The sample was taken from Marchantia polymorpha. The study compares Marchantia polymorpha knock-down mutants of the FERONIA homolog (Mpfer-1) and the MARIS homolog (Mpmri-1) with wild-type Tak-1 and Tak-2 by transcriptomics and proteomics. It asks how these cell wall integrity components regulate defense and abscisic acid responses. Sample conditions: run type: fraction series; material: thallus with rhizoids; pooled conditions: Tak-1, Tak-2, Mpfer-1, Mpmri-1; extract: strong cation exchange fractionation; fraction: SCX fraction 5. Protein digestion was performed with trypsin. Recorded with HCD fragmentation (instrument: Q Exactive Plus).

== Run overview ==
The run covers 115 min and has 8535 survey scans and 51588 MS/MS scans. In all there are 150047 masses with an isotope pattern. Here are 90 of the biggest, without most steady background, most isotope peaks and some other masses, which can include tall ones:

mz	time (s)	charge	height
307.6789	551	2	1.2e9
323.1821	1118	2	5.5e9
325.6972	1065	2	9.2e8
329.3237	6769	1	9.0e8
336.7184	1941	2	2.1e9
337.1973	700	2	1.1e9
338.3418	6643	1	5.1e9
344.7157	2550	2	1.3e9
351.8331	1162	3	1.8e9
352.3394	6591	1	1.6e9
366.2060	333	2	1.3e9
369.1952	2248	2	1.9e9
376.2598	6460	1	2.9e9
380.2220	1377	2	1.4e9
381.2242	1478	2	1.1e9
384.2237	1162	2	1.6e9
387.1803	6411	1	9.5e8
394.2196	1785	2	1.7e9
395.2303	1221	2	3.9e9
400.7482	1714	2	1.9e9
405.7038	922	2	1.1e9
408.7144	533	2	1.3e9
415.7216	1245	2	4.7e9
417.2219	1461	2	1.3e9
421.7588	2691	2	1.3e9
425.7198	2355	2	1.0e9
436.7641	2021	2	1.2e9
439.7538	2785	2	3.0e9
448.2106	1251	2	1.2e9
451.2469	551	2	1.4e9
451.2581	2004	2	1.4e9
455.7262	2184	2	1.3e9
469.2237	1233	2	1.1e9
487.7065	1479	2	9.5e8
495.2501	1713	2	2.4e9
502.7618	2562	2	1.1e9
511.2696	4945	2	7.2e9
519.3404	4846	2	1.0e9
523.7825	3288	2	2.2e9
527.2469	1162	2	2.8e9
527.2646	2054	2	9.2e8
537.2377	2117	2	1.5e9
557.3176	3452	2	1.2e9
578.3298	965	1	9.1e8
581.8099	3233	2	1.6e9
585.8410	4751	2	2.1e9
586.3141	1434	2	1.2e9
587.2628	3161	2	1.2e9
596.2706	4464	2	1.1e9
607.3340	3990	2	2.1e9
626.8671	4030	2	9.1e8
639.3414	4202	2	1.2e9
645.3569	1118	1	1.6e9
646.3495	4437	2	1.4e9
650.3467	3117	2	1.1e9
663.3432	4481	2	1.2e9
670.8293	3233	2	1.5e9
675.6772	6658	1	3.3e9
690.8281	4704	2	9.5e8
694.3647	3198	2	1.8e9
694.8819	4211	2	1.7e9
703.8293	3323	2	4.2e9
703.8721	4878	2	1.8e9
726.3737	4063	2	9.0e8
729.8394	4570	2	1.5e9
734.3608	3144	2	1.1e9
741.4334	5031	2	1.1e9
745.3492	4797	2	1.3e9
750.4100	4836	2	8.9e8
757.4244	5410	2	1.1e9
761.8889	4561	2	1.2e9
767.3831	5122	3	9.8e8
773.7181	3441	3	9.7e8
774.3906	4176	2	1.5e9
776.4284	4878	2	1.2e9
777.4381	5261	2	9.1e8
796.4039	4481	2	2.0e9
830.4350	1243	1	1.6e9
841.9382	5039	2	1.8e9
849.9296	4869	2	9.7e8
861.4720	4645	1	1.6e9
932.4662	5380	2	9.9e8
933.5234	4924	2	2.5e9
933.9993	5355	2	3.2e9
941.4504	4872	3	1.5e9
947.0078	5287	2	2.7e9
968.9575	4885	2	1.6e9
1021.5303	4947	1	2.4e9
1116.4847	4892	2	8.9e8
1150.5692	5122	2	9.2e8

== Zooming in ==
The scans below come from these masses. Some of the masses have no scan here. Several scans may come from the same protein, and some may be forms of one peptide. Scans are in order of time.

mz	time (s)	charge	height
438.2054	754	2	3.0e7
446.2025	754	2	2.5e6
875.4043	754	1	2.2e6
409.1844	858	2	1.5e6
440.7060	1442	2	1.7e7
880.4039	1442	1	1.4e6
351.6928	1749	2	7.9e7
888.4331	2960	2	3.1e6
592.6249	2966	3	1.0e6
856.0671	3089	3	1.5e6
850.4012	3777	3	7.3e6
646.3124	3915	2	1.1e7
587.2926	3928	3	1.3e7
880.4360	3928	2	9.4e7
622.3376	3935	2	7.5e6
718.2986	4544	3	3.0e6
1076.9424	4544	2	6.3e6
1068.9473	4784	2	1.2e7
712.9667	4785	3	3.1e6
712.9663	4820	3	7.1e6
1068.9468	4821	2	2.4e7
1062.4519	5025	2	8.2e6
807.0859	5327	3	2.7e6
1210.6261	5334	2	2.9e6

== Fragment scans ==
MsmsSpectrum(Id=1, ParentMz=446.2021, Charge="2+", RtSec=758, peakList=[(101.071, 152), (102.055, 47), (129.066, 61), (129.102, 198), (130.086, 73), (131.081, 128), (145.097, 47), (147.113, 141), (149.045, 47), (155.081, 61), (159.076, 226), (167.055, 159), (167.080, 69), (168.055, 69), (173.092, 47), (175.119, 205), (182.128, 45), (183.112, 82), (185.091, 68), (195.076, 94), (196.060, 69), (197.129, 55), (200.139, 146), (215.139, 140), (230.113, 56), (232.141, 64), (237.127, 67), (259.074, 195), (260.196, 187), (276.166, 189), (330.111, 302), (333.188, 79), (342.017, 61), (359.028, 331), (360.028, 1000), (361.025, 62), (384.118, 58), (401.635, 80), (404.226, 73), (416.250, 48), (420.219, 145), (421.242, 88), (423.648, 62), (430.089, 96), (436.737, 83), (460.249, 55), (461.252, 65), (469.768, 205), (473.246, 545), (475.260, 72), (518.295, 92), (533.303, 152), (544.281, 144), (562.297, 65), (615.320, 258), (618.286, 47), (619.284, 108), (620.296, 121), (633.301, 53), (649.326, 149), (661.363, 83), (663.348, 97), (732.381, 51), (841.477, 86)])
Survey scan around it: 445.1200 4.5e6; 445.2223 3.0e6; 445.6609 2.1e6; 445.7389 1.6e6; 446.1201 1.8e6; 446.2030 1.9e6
Potential peptides:
1. EM[Oxidation]AAPSNR [98%]
Protein: UBC core domain-containing protein (MARPO_0077s0013, A0A2R6WLF9)
Annotated peaks: 473.246 [y(4)+] | 330.111 [b(3)-H2O+] | 615.320 [y(6)+] | 175.119 [y(1)+] | 259.074 [b(2)-H2O+] | 544.281 [y(5)+] | 237.127 [y(4)++] | 102.055 [a(1)+]

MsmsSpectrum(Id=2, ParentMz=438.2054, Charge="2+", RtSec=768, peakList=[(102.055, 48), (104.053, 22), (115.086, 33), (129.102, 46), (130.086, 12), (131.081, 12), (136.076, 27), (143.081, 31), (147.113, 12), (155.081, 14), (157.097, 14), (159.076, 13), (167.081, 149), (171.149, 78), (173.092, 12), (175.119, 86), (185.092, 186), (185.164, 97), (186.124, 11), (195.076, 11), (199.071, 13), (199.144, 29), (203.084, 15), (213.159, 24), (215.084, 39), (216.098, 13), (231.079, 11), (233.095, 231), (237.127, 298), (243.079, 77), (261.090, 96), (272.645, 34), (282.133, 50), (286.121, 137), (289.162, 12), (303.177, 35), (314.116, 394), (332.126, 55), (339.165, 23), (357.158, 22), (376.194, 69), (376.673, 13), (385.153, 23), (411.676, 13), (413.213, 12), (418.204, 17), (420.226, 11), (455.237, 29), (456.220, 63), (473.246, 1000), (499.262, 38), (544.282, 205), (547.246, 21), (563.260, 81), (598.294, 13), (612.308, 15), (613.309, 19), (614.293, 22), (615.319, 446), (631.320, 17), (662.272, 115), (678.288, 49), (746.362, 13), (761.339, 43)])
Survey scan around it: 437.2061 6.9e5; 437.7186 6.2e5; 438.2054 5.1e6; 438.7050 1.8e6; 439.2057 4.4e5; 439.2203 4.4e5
Relative to scan 1, this peptide measures about 15.99 Da lighter. Recurring here: scan 1's y(1)+, y(4)+, y(4)++, y(5)+ and y(6)+.
Potential peptides:
1. EMAAPSNR [99%]
Protein: UBC core domain-containing protein (MARPO_0077s0013, A0A2R6WLF9)
Annotated peaks: 473.246 [y(4)+] | 615.319 [y(6)+] | 314.116 [b(3)-H2O+] | 237.127 [y(4)++] | 233.095 [a(2)+] | 544.282 [y(5)+] | 185.092 [int. PS] | 167.081 [int. PS-H2O] | 261.090 [b(2)+] | 175.119 [y(1)+] | 243.079 [b(2)-H2O+] | 376.194 [y(3)+] | 456.220 [y(4)-NH3+] | 332.126 [b(3)+] | 102.055 [a(1)+] | 272.645 [y(5)++] | 115.086 [int. AA-CO] | 143.081 [int. AA] | 455.237 [y(4)-H2O+] | 385.153 [b(4)-H2O+] | 104.053 [Imm-M] | 203.084 [int. MA] | 157.097 [int. PS-CO] | 598.294 [y(6)-NH3+] | 746.362 [y(7)+] | 289.162 [y(2)+]

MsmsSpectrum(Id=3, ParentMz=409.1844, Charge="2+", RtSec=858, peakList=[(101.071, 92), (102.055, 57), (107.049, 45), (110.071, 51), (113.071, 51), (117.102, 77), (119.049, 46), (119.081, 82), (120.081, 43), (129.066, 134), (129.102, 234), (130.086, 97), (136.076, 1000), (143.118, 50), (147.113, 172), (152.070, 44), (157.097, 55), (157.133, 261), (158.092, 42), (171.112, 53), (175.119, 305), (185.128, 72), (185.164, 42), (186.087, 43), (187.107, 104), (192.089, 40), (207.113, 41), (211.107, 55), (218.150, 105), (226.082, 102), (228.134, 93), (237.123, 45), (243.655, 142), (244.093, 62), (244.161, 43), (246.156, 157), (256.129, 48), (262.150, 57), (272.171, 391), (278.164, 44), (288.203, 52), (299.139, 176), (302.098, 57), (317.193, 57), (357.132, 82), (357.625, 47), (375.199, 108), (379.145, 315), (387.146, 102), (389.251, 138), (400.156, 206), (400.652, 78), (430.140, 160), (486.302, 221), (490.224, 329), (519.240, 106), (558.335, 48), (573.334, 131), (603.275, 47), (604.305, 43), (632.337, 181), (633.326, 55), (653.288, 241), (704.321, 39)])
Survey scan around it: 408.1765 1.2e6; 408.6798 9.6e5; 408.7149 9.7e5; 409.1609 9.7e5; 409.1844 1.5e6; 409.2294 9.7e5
Potential peptides: no peptide assigned

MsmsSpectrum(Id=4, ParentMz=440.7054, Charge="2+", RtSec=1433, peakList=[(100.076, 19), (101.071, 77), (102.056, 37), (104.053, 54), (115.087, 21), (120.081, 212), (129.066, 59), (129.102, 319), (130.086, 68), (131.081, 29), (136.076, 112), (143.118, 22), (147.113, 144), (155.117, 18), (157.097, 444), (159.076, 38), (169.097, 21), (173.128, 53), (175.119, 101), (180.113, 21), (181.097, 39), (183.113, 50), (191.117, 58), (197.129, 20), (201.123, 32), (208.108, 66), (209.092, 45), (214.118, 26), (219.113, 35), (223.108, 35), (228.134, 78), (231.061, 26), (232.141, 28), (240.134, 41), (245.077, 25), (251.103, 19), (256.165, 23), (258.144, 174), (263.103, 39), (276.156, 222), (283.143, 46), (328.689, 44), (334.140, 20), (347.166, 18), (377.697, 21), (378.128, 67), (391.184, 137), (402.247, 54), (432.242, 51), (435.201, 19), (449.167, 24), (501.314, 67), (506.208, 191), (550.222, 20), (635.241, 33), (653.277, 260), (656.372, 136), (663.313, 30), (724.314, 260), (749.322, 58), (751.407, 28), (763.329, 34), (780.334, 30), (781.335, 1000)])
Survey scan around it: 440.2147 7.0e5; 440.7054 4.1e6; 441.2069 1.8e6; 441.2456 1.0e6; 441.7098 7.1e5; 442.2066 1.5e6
Potential peptides:
1. VGAFDDEK [99%]
Protein: Phosphoadenosine phosphosulphate reductase domain-containing protein (AXG93_93s1480, A0A176WSC7)
Annotated peaks: 781.335 [y(7)+] | 157.097 [b(2)+] | 129.102 [a(2)+] | 653.277 [y(5)+] | 724.314 [y(6)+] | 276.156 [y(2)+] | 120.081 [Imm-F] | 506.208 [y(4)+] | 258.144 [y(2)-H2O+] | 147.113 [y(1)+] | 391.184 [y(3)+] | 228.134 [b(3)+] | 101.071 [int. GA-CO] | 130.086 [y(1)-NH3+] | 378.128 [int. FDD] | 129.066 [int. GA] | 191.117 [int. AF-CO] | 263.103 [int. FD] | 102.056 [Imm-E] | 219.113 [int. AF] | 763.329 [y(7)-H2O+] | 231.061 [int. DD] | 245.077 [int. DE] | 449.167 [int. AFDD] | 334.140 [int. AFD]

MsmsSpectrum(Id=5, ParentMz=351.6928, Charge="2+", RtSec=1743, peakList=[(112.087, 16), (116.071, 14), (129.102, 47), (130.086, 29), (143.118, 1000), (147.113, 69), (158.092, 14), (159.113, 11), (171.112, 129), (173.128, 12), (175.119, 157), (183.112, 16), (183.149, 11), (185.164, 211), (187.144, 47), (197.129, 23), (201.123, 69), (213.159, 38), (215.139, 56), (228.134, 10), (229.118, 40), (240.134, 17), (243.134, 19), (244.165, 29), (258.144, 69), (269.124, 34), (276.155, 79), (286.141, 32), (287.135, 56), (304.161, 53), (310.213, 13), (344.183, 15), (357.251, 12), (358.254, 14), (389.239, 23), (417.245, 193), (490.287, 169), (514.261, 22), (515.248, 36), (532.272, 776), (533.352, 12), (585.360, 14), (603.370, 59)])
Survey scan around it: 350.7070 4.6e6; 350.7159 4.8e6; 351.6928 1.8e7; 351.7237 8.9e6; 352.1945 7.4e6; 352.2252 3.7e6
Potential peptides: unassigned

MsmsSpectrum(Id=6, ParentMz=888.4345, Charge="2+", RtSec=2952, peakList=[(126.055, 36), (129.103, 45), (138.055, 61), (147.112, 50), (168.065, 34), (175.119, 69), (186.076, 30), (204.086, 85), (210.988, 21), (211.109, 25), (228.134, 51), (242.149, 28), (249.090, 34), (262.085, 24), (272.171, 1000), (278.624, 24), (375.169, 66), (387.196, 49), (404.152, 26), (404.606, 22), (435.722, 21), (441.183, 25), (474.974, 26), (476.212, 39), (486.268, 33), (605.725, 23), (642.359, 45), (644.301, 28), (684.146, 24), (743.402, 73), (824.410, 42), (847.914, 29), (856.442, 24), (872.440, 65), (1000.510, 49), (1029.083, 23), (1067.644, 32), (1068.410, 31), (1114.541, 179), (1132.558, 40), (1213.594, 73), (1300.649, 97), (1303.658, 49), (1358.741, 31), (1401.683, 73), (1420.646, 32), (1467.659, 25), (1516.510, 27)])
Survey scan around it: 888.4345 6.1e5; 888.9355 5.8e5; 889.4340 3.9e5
Potential peptides:
1. INM[Oxidation]TSVNQETGVVDPR [99%]
Protein: UBC core domain-containing protein (MARPO_0077s0013, A0A2R6WLF9)
Annotated peaks: 272.171 [y(2)+] | 1114.541 [y(10)+] | 1300.649 [y(12)+] | 1213.594 [y(11)+] | 743.402 [y(7)+] | 1401.683 [y(13)+] | 175.119 [y(1)+] | 375.169 [b(3)+] | 872.440 [y(8)+] | 228.134 [b(2)+] | 387.196 [y(3)+] | 1000.510 [y(9)+] | 642.359 [y(6)+] | 476.212 [b(4)+] | 249.090 [int. M[Oxidation]T] | 486.268 [y(4)+] | 644.301 [b(6)-H2O+] | 211.109 [b(2)-NH3+] | 262.085 [int. NM[Oxidation]]

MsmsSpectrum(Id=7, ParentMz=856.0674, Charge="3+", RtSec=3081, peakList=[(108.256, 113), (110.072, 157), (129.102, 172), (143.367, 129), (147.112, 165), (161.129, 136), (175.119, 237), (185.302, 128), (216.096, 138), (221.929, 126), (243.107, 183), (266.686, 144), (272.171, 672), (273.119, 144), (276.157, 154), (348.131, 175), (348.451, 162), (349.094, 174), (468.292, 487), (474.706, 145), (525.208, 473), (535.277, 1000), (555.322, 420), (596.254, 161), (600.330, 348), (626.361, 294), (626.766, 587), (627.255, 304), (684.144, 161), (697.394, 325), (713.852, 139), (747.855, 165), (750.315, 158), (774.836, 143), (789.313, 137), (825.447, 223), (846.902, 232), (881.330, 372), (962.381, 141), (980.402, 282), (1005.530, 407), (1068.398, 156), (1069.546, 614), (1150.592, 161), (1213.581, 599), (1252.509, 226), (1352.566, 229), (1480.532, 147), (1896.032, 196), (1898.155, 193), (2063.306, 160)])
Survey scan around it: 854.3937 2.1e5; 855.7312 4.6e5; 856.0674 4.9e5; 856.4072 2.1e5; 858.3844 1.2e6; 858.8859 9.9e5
Potential peptides:
1. DGHTNPGSDVSQGVGSPM[Oxidation]QAASPVPR as its M+2 isotope [95%]
Protein: Transcriptional corepressor LEUNIG (Mp_1g15050, A0AAF6AQC0)
Annotated peaks: 535.277 [y(10)++] | 272.171 [y(2)+] | 1069.546 [y(10)+] | 1213.581 [y(12)+] | 626.766 [b(13)++] | 468.292 [y(4)+] | 525.208 [b(5)+] | 555.322 [y(5)+] | 881.330 [b(9)+] | 697.394 [y(7)+] | 626.361 [y(6)+] | 980.402 [b(10)+] | 175.119 [y(1)+] | 1252.509 [b(13)+] | 825.447 [y(8)+] | 110.072 [Imm-H] | 273.119 [int. SQG] | 962.381 [b(10)-H2O+] | 216.096 [int. TN]

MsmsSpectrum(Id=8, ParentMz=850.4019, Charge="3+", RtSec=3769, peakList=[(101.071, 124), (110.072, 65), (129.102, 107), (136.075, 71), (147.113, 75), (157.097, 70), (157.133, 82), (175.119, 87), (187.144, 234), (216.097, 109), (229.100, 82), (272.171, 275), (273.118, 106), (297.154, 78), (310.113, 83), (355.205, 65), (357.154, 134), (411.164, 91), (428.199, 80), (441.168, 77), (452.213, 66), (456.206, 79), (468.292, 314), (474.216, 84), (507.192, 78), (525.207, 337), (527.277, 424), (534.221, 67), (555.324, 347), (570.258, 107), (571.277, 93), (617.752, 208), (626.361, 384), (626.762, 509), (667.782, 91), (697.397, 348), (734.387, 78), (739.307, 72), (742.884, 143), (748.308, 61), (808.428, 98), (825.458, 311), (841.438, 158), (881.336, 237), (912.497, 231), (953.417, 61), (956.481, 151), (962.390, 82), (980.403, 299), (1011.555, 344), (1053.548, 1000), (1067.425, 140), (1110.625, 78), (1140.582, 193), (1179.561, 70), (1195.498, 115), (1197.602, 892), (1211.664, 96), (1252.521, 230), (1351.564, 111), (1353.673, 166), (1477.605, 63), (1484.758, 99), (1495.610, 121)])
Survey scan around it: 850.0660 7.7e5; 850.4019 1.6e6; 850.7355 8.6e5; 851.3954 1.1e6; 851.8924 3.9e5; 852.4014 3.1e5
Potential peptides:
1. DGHTNPGSDVSQGVGSPMQAASPVPR as its M+1 isotope [99%]
Protein: Transcriptional corepressor LEUNIG (Mp_1g15050, A0AAF6AQC0)
Annotated peaks: 1053.548 [y(10)+] | 1197.602 [y(12)+] | 626.762 [b(13)++] | 527.277 [y(10)++] | 626.361 [y(6)+] | 697.397 [y(7)+] | 555.324 [y(5)+] | 525.207 [b(5)+] | 468.292 [y(4)+] | 825.458 [y(8)+] | 980.403 [b(10)+] | 272.171 [y(2)+] | 881.336 [b(9)+] | 1252.521 [b(13)+] | 617.752 [b(13)-H2O++] | 1140.582 [y(11)+] | 101.071 [Imm-Q] | 1195.498 [b(12)+] | 216.097 [int. TN] | 129.102 [int. GV-CO] | 273.118 [int. SQG] | 808.428 [y(8)-NH3+] | 411.164 [b(4)+] | 667.782 [b(14)-NH3++] | 175.119 [y(1)+] | 310.113 [b(3)+] | 229.100 [int. PM] | 962.390 [b(10)-H2O+] | 428.199 [int. PMQA] | 456.206 [int. PGSDV] | 507.192 [b(5)-H2O+] | 441.168 [b(9)++] | 1179.561 [y(24)-H2O++] | 157.097 [int. GV] | 534.221 [b(11)++] | 110.072 [Imm-H]

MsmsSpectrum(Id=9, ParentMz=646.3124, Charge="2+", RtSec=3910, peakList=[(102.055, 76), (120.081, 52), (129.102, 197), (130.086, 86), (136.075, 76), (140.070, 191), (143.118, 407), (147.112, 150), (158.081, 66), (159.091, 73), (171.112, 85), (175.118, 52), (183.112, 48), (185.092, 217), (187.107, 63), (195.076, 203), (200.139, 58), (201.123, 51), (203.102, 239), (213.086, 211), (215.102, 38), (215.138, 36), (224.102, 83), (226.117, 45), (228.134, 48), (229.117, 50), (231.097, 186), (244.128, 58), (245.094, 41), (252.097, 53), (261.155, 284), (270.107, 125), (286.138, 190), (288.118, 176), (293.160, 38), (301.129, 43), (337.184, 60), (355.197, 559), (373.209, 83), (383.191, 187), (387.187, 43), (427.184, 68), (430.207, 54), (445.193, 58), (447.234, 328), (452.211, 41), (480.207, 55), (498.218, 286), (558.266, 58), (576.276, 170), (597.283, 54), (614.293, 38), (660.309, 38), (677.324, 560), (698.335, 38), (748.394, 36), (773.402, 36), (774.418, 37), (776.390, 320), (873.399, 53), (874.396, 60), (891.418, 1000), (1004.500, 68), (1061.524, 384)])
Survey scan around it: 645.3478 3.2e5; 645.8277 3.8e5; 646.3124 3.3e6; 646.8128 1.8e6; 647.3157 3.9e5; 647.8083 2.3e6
Potential peptides:
1. ETGIDVTEWNK [99%]
Protein: Phosphoadenosine phosphosulphate reductase domain-containing protein (AXG93_93s1480, A0A176WSC7)
Annotated peaks: 891.418 [y(7)+] | 677.324 [y(5)+] | 143.118 [int. GI-CO] | 1061.524 [y(9)+] | 447.234 [y(3)+] | 776.390 [y(6)+] | 498.218 [b(5)-H2O+] | 261.155 [y(2)+] | 203.102 [a(2)+] | 213.086 [b(2)-H2O+] | 129.102 [y(1)-H2O+] | 286.138 [int. GID] | 383.191 [b(4)-H2O+] | 231.097 [b(2)+] | 288.118 [b(3)+] | 576.276 [y(4)+] | 147.112 [y(1)+] | 270.107 [b(3)-H2O+] | 130.086 [y(1)-NH3+] | 171.112 [int. GI] | 102.055 [a(1)+] | 159.091 [Imm-W] | 1004.500 [y(8)+] | 187.107 [int. DV-CO] | 874.396 [y(7)-NH3+] | 244.128 [y(2)-NH3+] | 445.193 [int. DVTE] | 558.266 [y(4)-H2O+] | 597.283 [b(6)-H2O+] | 430.207 [y(3)-NH3+] | 873.399 [y(7)-H2O+] | 201.123 [int. VT] | 229.117 [int. ID] | 183.112 [int. VT-H2O] | 301.129 [int. WN] | 387.187 [int. TGID] | 698.335 [b(7)-H2O+] | 215.102 [int. DV]

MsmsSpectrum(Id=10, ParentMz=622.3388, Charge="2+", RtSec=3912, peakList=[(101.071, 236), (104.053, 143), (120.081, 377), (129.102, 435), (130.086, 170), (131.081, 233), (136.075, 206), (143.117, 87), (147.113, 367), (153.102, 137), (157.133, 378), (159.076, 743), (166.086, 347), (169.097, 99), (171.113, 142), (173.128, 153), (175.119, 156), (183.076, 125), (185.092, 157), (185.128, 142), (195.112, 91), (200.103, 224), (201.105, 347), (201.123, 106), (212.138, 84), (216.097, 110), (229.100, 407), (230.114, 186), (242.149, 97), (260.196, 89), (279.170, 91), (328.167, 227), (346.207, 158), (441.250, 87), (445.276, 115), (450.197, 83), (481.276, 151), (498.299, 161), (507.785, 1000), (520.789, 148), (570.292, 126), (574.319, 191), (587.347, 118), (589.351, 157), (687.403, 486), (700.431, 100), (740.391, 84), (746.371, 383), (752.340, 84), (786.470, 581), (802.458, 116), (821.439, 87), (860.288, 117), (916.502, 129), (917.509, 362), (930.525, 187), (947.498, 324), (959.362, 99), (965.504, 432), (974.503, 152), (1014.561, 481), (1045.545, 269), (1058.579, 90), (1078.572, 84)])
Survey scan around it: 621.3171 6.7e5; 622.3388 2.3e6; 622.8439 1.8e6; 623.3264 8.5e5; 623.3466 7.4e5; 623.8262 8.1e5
Potential peptides:
1. KLQQPPEGSIF [90%]
Protein: UBC core domain-containing protein (MARPO_0077s0013, A0A2R6WLF9)
Annotated peaks: 965.504 [b(9)+] | 746.371 [y(7)+] | 120.081 [Imm-F] | 166.086 [y(1)+] | 947.498 [b(9)-H2O+] | 101.071 [Imm-Q] | 498.299 [b(4)+] | 481.276 [b(4)-NH3+] | 279.170 [y(2)+]
Further peaks fit a co-eluting peptide: AIQTEIQNVVK/2 at m/z 621.86, with 147.113 [y(1)+] | 185.128 [b(2)+] | 587.347 [y(5)+] | 700.431 [y(6)+] | 930.525 [y(8)+] | 1058.579 [y(9)+]

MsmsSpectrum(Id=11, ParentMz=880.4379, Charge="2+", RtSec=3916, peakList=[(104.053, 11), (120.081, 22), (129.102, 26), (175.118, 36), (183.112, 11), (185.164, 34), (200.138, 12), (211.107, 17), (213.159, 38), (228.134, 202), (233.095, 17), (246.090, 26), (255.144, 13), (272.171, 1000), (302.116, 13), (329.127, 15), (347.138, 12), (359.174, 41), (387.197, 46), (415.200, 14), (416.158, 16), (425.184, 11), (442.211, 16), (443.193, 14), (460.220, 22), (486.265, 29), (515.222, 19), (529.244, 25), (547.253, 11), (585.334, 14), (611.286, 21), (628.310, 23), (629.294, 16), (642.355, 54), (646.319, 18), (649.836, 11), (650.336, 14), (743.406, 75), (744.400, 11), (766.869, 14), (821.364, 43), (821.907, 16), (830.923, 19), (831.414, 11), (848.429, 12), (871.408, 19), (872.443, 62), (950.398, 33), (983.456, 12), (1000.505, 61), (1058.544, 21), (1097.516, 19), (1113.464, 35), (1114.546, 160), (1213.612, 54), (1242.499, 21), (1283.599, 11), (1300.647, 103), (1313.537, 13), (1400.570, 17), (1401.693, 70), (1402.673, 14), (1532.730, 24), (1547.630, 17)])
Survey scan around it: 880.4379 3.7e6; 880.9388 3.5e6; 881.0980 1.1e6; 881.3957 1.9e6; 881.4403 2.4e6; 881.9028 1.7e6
Against scan 6, the neutral mass is about 15.99 Da lighter. The peaks in common include that scan's y(6)+, y(7)+, y(8)+, y(9)+, y(10)+, y(11)+, y(12)+ and y(13)+. Shifted by that mass: that scan's b(3)+ to 359.174, b(4)+ to 460.220.
Potential peptides:
1. INMTSVNQETGVVDPR [99%]
Protein: UBC core domain-containing protein (MARPO_0077s0013, A0A2R6WLF9)
Annotated peaks: 272.171 [y(2)+] | 228.134 [b(2)+] | 1114.546 [y(10)+] | 1300.647 [y(12)+] | 743.406 [y(7)+] | 1401.693 [y(13)+] | 872.443 [y(8)+] | 1000.505 [y(9)+] | 1213.612 [y(11)+] | 642.355 [y(6)+] | 387.197 [y(3)+] | 359.174 [b(3)+] | 175.118 [y(1)+] | 486.265 [y(4)+] | 246.090 [int. NM] | 529.244 [b(5)-H2O+] | 1532.730 [y(14)+] | 628.310 [b(6)-H2O+] | 460.220 [b(4)+] | 1097.516 [y(10)-NH3+] | 646.319 [b(6)+] | 211.107 [b(2)-NH3+] | 233.095 [int. MT] | 442.211 [b(4)-H2O+] | 629.294 [b(6)-NH3+] | 329.127 [int. NMT-H2O] | 585.334 [y(5)+] | 766.869 [y(14)++] | 443.193 [b(4)-NH3+] | 255.144 [y(2)-NH3+] | 347.138 [int. NMT] | 200.138 [a(2)+] | 104.053 [Imm-M] | 547.253 [b(5)+]
Further peaks fit a co-eluting peptide: LVFSAEYEGGSEDAASK/2 at m/z 880.40, with 213.159 [b(2)+] | 821.364 [y(9)+] | 950.398 [y(10)+] | 1113.464 [y(11)+] | 1313.537 [y(13)+] | 1400.570 [y(14)+]

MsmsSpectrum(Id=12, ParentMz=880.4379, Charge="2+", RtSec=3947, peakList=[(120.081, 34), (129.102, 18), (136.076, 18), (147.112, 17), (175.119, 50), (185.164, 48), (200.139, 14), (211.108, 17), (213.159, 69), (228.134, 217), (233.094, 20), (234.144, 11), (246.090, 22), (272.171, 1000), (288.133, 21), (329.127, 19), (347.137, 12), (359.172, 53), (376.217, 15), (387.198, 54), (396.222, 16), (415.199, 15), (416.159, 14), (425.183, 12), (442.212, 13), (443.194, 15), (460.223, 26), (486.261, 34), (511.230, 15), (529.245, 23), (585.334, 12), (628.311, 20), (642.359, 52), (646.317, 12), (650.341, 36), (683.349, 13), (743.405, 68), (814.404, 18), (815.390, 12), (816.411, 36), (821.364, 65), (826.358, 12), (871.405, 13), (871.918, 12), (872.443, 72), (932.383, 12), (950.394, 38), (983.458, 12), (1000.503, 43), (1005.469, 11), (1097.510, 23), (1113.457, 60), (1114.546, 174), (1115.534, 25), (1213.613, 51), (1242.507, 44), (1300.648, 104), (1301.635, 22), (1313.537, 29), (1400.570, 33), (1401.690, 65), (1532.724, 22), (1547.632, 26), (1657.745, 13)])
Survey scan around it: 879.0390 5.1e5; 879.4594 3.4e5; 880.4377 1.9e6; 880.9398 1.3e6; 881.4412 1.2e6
Same precursor as scan 11. Recurring here: that scan's y(7)+, y(8)+, y(9)+, y(10)+, y(11)+, y(12)+, y(13)+ and y(14)+.
Potential peptides:
1. INMTSVNQETGVVDPR [99%]
Protein: UBC core domain-containing protein (MARPO_0077s0013, A0A2R6WLF9)
Annotated peaks: 272.171 [y(2)+] | 228.134 [b(2)+] | 1114.546 [y(10)+] | 1300.648 [y(12)+] | 872.443 [y(8)+] | 743.405 [y(7)+] | 1401.690 [y(13)+] | 387.198 [y(3)+] | 359.172 [b(3)+] | 642.359 [y(6)+] | 1213.613 [y(11)+] | 175.119 [y(1)+] | 1000.503 [y(9)+] | 486.261 [y(4)+] | 460.223 [b(4)+] | 1097.510 [y(10)-NH3+] | 529.245 [b(5)-H2O+] | 246.090 [int. NM] | 1532.724 [y(14)+] | 628.311 [b(6)-H2O+] | 233.094 [int. MT] | 329.127 [int. NMT-H2O] | 211.108 [b(2)-NH3+] | 443.194 [b(4)-NH3+] | 200.139 [a(2)+] | 442.212 [b(4)-H2O+] | 871.405 [b(8)-NH3+] | 585.334 [y(5)+] | 347.137 [int. NMT] | 871.918 [precursor-NH3++] | 646.317 [b(6)+]

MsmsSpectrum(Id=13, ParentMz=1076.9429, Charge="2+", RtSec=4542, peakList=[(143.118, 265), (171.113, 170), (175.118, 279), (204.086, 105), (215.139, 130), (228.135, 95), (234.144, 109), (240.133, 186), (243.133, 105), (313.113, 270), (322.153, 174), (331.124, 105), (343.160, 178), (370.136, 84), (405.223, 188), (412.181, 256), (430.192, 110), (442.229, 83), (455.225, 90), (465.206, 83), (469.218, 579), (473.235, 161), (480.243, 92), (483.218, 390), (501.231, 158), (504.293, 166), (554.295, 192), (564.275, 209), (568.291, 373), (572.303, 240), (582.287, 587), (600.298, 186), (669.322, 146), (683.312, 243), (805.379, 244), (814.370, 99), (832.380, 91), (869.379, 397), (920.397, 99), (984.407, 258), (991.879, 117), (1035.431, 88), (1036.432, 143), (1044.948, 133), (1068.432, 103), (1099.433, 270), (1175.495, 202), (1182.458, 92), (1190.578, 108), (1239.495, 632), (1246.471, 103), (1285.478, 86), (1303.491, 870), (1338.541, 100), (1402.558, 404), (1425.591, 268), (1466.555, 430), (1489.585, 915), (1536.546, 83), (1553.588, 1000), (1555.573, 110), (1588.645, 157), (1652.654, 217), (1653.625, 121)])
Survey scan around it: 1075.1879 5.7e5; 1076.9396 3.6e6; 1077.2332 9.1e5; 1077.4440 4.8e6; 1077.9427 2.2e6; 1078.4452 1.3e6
Potential peptides:
1. GIGDGTVSYGM[Oxidation]DDGEDVFM[Oxidation]R [99%]
Protein: UBC core domain-containing protein (MARPO_0077s0013, A0A2R6WLF9)
Annotated peaks: 1553.588 [y(13)+] | 1489.585 [y(13)-CH4SO+] | 1303.491 [y(11)+] | 1239.495 [y(11)-CH4SO+] | 582.287 [b(7)-H2O+] | 469.218 [y(3)+] | 1466.555 [y(12)+] | 1402.558 [y(12)-CH4SO+] | 869.379 [y(7)+] | 483.218 [b(6)-H2O+] | 568.291 [y(4)+] | 175.118 [y(1)+] | 1099.433 [y(9)+] | 143.118 [a(2)+] | 984.407 [y(8)+] | 805.379 [y(7)-CH4SO+] | 683.312 [y(5)+] | 572.303 [a(7)+] | 1652.654 [y(14)+] | 405.223 [y(3)-CH4SO+] | 600.298 [b(7)+] | 343.160 [b(4)+] | 322.153 [y(2)+] | 171.113 [b(2)+] | 504.293 [y(4)-CH4SO+] | 473.235 [a(6)+] | 501.231 [b(6)+] | 1588.645 [y(14)-CH4SO+] | 669.322 [b(8)-H2O+] | 1036.432 [b(11)-H2O+] | 1044.948 [precursor-CH4SO++] | 331.124 [int. GDGT] | 1068.432 [precursor-NH3++] | 1246.471 [y(10)+] | 228.135 [b(3)+] | 832.380 [b(9)-H2O+] | 1035.431 [y(9)-CH4SO+] | 1285.478 [y(11)-H2O+] | 1536.546 [y(13)-NH3+]

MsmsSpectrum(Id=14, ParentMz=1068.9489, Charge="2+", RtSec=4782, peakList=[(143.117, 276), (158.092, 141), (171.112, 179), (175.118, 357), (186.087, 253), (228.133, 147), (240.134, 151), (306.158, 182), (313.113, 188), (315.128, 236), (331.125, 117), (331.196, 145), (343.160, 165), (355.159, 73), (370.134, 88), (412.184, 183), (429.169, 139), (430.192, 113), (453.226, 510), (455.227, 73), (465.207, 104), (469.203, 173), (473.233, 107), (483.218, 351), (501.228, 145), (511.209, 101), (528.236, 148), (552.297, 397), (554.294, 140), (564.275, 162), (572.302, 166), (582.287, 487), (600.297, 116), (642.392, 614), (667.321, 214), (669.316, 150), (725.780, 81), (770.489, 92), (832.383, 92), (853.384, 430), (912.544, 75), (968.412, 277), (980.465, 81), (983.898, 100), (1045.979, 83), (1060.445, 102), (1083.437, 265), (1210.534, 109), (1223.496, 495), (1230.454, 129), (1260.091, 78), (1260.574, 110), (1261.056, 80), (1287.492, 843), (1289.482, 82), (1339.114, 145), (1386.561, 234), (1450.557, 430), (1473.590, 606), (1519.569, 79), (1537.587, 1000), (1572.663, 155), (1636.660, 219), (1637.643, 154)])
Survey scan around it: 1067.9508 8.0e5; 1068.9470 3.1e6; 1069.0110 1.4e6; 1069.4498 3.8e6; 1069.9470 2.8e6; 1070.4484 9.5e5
Relative to scan 13, this peptide measures about 15.99 Da lighter. The peaks in common include scan 13's b(2)+, b(3)+, b(4)+, b(6)+, b(7)+ and y(1)+. Shifted by that mass: scan 13's y(2)+ to 306.158, y(3)+ to 453.226, y(4)+ to 552.297, y(5)+ to 667.321, y(7)+ to 853.384.
Potential peptides:
1. GIGDGTVSYGM[Oxidation]DDGEDVFMR [99%]
Protein: UBC core domain-containing protein (MARPO_0077s0013, A0A2R6WLF9)
Annotated peaks: 1537.587 [y(13)+] | 1287.492 [y(11)+] | 1473.590 [y(13)-CH4SO+] | 453.226 [y(3)+] | 1223.496 [y(11)-CH4SO+] | 582.287 [b(7)-H2O+] | 853.384 [y(7)+] | 1450.557 [y(12)+] | 552.297 [y(4)+] | 175.118 [y(1)+] | 483.218 [b(6)-H2O+] | 968.412 [y(8)+] | 143.117 [a(2)+] | 1083.437 [y(9)+] | 1386.561 [y(12)-CH4SO+] | 1636.660 [y(14)+] | 667.321 [y(5)+] | 306.158 [y(2)+] | 171.112 [b(2)+] | 572.302 [a(7)+] | 343.160 [b(4)+] | 1572.663 [y(14)-CH4SO+] | 669.316 [b(8)-H2O+] | 228.133 [b(3)+] | 501.228 [b(6)+] | 158.092 [y(1)-NH3+] | 331.125 [int. GDGT] | 600.297 [b(7)+] | 473.233 [a(6)+] | 983.898 [y(18)++] | 832.383 [b(9)-H2O+] | 725.780 [y(12)++] | 1519.569 [y(13)-H2O+]

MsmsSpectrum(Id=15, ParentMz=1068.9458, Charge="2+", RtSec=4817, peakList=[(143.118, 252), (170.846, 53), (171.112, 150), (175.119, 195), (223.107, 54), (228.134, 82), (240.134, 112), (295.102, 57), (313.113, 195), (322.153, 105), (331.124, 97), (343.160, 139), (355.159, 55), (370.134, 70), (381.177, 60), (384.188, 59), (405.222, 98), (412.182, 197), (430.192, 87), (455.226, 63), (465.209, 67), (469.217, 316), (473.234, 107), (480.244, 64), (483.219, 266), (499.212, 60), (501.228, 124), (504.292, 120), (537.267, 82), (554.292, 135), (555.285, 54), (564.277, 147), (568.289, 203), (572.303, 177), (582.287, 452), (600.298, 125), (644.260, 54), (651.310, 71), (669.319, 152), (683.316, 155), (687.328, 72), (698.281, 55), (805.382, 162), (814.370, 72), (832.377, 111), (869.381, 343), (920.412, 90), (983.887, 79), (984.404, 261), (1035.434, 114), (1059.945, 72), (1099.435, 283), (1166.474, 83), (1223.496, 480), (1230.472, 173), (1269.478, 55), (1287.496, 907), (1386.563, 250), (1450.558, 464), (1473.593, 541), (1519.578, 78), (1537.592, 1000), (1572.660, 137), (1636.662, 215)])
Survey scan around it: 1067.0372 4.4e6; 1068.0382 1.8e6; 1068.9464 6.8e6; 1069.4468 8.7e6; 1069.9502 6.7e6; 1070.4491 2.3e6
The same precursor as scan 14. A modification may sit on another residue here, which would move the fragments between the two sites. Shared peaks include that scan's b(6)+, b(7)+, y(1)+, y(11)+, y(12)+, y(13)+, y(14)+ and y(18)++.
Potential peptides:
1. GIGDGTVSYGMDDGEDVFM[Oxidation]R [99%]
Protein: UBC core domain-containing protein (MARPO_0077s0013, A0A2R6WLF9)
Annotated peaks: 1537.592 [y(13)+] | 1287.496 [y(11)+] | 1473.593 [y(13)-CH4SO+] | 1223.496 [y(11)-CH4SO+] | 1450.558 [y(12)+] | 582.287 [b(7)-H2O+] | 869.381 [y(7)+] | 469.217 [y(3)+] | 1099.435 [y(9)+] | 483.219 [b(6)-H2O+] | 984.404 [y(8)+] | 143.118 [a(2)+] | 1386.563 [y(12)-CH4SO+] | 1636.662 [y(14)+] | 568.289 [y(4)+] | 175.119 [y(1)+] | 572.303 [a(7)+] | 1230.472 [y(10)+] | 805.382 [y(7)-CH4SO+] | 683.316 [y(5)+] | 669.319 [b(8)-H2O+] | 171.112 [b(2)+] | 343.160 [b(4)+] | 1572.660 [y(14)-CH4SO+] | 600.298 [b(7)+] | 501.228 [b(6)+] | 504.292 [y(4)-CH4SO+] | 1035.434 [y(9)-CH4SO+] | 832.377 [b(9)-H2O+] | 473.234 [a(6)+] | 322.153 [y(2)+] | 405.222 [y(3)-CH4SO+] | 331.124 [int. GDGT] | 920.412 [y(8)-CH4SO+] | 1166.474 [y(10)-CH4SO+] | 228.134 [b(3)+] | 983.887 [y(18)++] | 1519.578 [y(13)-H2O+] | 687.328 [b(8)+] | 1059.945 [precursor-H2O++] | 1269.478 [y(11)-H2O+]

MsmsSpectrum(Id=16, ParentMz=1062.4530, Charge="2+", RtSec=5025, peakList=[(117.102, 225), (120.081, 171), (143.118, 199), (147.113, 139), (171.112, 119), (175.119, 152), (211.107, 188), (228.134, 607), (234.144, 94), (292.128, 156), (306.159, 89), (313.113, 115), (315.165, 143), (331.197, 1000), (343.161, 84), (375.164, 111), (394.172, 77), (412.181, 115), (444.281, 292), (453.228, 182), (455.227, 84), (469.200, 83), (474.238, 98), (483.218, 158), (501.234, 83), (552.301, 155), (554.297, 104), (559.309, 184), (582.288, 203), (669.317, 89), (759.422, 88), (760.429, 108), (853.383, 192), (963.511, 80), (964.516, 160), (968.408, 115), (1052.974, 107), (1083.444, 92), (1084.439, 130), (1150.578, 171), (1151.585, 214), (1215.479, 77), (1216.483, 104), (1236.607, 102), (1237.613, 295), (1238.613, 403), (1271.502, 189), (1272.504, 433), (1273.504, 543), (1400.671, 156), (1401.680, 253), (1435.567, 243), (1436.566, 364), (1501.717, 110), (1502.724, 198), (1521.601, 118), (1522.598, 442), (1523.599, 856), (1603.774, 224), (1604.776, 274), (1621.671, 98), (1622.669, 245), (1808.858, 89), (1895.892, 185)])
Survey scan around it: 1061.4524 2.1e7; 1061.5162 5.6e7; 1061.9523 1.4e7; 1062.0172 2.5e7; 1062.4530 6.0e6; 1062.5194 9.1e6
Potential peptides:
1. GIGDGTVSYGMDDGEDVFMR as its M+3 isotope [99%]
Protein: UBC core domain-containing protein (MARPO_0077s0013, A0A2R6WLF9)
Annotated peaks: 1523.599 [y(13)+ 2nd isotope] | 228.134 [b(3)+] | 1273.504 [y(11)+ 2nd isotope] | 1522.598 [y(13)+ isotope] | 1272.504 [y(11)+ isotope] | 1436.566 [b(15)-H2O+] | 582.288 [b(7)-H2O+] | 143.118 [a(2)+] | 853.383 [y(7)+] | 1271.502 [y(11)+] | 453.228 [y(3)+] | 120.081 [Imm-F] | 483.218 [b(6)-H2O+] | 552.301 [y(4)+] | 175.119 [y(1)+] | 315.165 [a(4)+] | 1084.439 [y(9)+ isotope] | 171.112 [b(2)+] | 1521.601 [y(13)+] | 968.408 [y(8)+] | 1083.444 [y(9)+] | 306.159 [y(2)+] | 669.317 [b(8)-H2O+] | 343.161 [b(4)+] | 501.234 [b(6)+]

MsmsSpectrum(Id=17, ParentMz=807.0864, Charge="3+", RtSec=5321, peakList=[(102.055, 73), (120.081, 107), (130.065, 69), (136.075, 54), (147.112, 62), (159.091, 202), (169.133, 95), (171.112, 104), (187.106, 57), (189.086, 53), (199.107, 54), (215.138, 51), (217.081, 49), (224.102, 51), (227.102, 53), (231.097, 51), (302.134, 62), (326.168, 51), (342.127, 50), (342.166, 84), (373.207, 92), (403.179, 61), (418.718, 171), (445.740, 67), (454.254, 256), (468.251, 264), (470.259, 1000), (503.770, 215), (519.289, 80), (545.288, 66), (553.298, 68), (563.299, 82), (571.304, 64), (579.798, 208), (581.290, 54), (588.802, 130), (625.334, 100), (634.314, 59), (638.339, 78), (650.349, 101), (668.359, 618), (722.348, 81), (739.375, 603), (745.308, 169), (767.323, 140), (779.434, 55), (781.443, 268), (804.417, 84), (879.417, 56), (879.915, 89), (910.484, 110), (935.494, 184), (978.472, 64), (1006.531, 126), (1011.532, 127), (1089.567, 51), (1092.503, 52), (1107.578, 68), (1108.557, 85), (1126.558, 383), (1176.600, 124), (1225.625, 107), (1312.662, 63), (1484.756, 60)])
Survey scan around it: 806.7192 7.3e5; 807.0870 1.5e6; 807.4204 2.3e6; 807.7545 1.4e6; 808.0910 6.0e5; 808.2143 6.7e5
Potential peptides:
1. WPEVINPVATSVDTELPTPPEK [95%]
Protein: CENP-V/GFA domain-containing protein (Mp_5g23730, A0AAF6BLK6)
Annotated peaks: 470.259 [y(4)+] | 668.359 [y(6)+] | 739.375 [b(6)+] | 1126.558 [y(10)+] | 781.443 [y(7)+] | 159.091 [Imm-W] | 935.494 [b(8)+] | 1011.532 [y(9)+] | 1006.531 [b(9)+] | 1176.600 [b(11)-H2O+] | 910.484 [y(8)+] | 1225.625 [y(11)+] | 171.112 [int. VA] | 650.349 [y(6)-H2O+] | 625.334 [b(5)+] | 373.207 [y(3)+] | 1108.557 [y(10)-H2O+] | 722.348 [b(6)-NH3+] | 102.055 [Imm-E] | 1107.578 [b(10)+] | 553.298 [y(5)-H2O+] | 571.304 [y(5)+] | 1312.662 [y(12)+] | 302.134 [int. SVD] | 147.112 [y(1)+] | 403.179 [int. TSVD] | 187.106 [y(3)++] | 199.107 [int. PT] | 227.102 [int. PE] | 189.086 [int. TS] | 231.097 [int. TE] | 1089.567 [b(10)-H2O+] | 326.168 [y(6)-NH3++] | 217.081 [int. DT]

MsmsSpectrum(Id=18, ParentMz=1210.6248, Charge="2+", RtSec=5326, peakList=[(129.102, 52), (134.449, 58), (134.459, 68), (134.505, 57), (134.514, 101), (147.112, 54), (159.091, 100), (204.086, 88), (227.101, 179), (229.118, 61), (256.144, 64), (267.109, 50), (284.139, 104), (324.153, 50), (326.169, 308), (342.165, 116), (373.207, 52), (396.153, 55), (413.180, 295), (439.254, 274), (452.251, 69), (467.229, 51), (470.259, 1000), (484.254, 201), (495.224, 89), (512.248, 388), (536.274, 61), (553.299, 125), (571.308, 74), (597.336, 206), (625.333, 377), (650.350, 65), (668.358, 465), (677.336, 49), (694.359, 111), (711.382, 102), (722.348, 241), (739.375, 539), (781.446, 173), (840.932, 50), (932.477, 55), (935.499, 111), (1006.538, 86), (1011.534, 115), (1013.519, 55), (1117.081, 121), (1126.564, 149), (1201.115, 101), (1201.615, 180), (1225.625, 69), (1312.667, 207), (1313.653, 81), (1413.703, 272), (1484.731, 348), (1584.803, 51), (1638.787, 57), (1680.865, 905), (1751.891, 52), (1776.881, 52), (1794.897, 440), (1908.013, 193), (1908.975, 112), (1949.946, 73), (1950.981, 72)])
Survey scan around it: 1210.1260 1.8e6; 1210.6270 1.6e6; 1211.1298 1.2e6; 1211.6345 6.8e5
Potential peptides:
1. WPEVINPVATSVDTELPTPPEK as its M+1 isotope [99%]
Protein: CENP-V/GFA domain-containing protein (Mp_5g23730, A0AAF6BLK6)
Annotated peaks: 470.259 [y(4)+] | 1680.865 [y(16)+] | 739.375 [b(6)+] | 668.358 [y(6)+] | 1794.897 [y(17)+] | 512.248 [b(4)+] | 625.333 [b(5)+] | 1484.731 [y(14)+] | 326.169 [int. PEV] | 413.180 [b(3)+] | 439.254 [int. PEVI] | 1413.703 [y(13)+] | 722.348 [b(6)-NH3+] | 1312.667 [y(12)+] | 597.336 [a(5)+] | 484.254 [a(4)+] | 1908.013 [y(18)+] | 1201.615 [precursor-NH3++] | 227.101 [int. PE] | 781.446 [y(7)+] | 1126.564 [y(10)+] | 553.299 [y(5)-H2O+] | 1117.081 [y(21)++] | 1011.534 [y(9)+] | 935.499 [b(8)+] | 284.139 [b(2)+] | 711.382 [a(6)+] | 1201.115 [precursor-H2O++] | 159.091 [Imm-W] | 1006.538 [b(9)+] | 571.308 [y(5)+] | 452.251 [y(4)-H2O+] | 1225.625 [y(11)+] | 650.350 [y(6)-H2O+] | 256.144 [a(2)+] | 229.118 [int. EV] | 1638.787 [b(15)+] | 147.112 [y(1)+] | 373.207 [y(3)+] | 129.102 [y(1)-H2O+] | 1776.881 [y(17)-H2O+] | 1751.891 [b(16)+] | 324.153 [int. PPE] | 840.932 [y(16)++]

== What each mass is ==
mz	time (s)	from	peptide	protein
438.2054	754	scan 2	EMAAPSNR	UBC core domain-containing protein (A0A2R6WLF9)
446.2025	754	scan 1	EM[Oxidation]AAPSNR	UBC core domain-containing protein (A0A2R6WLF9)
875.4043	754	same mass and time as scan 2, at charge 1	EMAAPSNR	UBC core domain-containing protein (A0A2R6WLF9)
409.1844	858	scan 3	unknown	-
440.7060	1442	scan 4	VGAFDDEK	Phosphoadenosine phosphosulphate reductase domain-containing protein (A0A176WSC7)
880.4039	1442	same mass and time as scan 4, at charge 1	VGAFDDEK	Phosphoadenosine phosphosulphate reductase domain-containing protein (A0A176WSC7)
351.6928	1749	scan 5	unknown	-
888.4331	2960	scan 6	INM[Oxidation]TSVNQETGVVDPR	UBC core domain-containing protein (A0A2R6WLF9)
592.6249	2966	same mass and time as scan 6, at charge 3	INM[Oxidation]TSVNQETGVVDPR	UBC core domain-containing protein (A0A2R6WLF9)
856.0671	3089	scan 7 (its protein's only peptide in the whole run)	DGHTNPGSDVSQGVGSPM[Oxidation]QAASPVPR as its M+2 isotope	Transcriptional corepressor LEUNIG (A0AAF6AQC0) (rests on one peptide)
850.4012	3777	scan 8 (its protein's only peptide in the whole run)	DGHTNPGSDVSQGVGSPMQAASPVPR as its M+1 isotope	Transcriptional corepressor LEUNIG (A0AAF6AQC0) (rests on one peptide)
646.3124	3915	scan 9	ETGIDVTEWNK	Phosphoadenosine phosphosulphate reductase domain-containing protein (A0A176WSC7)
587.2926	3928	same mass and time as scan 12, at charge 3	INMTSVNQETGVVDPR	UBC core domain-containing protein (A0A2R6WLF9)
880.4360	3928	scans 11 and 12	INMTSVNQETGVVDPR	UBC core domain-containing protein (A0A2R6WLF9)
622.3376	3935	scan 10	KLQQPPEGSIF	UBC core domain-containing protein (A0A2R6WLF9)
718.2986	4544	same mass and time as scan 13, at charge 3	GIGDGTVSYGM[Oxidation]DDGEDVFM[Oxidation]R	UBC core domain-containing protein (A0A2R6WLF9)
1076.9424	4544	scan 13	GIGDGTVSYGM[Oxidation]DDGEDVFM[Oxidation]R	UBC core domain-containing protein (A0A2R6WLF9)
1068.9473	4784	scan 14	GIGDGTVSYGM[Oxidation]DDGEDVFMR	UBC core domain-containing protein (A0A2R6WLF9)
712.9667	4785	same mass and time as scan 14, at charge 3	GIGDGTVSYGM[Oxidation]DDGEDVFMR	UBC core domain-containing protein (A0A2R6WLF9)
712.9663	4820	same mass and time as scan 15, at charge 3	GIGDGTVSYGMDDGEDVFM[Oxidation]R	UBC core domain-containing protein (A0A2R6WLF9)
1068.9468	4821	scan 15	GIGDGTVSYGMDDGEDVFM[Oxidation]R	UBC core domain-containing protein (A0A2R6WLF9)
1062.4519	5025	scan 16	GIGDGTVSYGMDDGEDVFMR as its M+3 isotope	UBC core domain-containing protein (A0A2R6WLF9)
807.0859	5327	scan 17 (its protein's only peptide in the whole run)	WPEVINPVATSVDTELPTPPEK	CENP-V/GFA domain-containing protein (A0AAF6BLK6) (rests on one peptide)
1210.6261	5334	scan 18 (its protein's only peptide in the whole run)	WPEVINPVATSVDTELPTPPEK as its M+1 isotope	CENP-V/GFA domain-containing protein (A0AAF6BLK6) (rests on one peptide)

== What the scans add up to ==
- Scans 1, 2, 6, 10, 11, 12, 13, 14, 15 and 16: 4 peptides of UBC core domain-containing protein (MARPO_0077s0013, A0A2R6WLF9). These scans cover residues 26-45, 87-102 and 126-144 of its 144 residues.
- Scans 4 and 9: 2 peptides of Phosphoadenosine phosphosulphate reductase domain-containing protein (AXG93_93s1480, A0A176WSC7). These scans cover residues 76-86 and 134-141 of its 328 residues.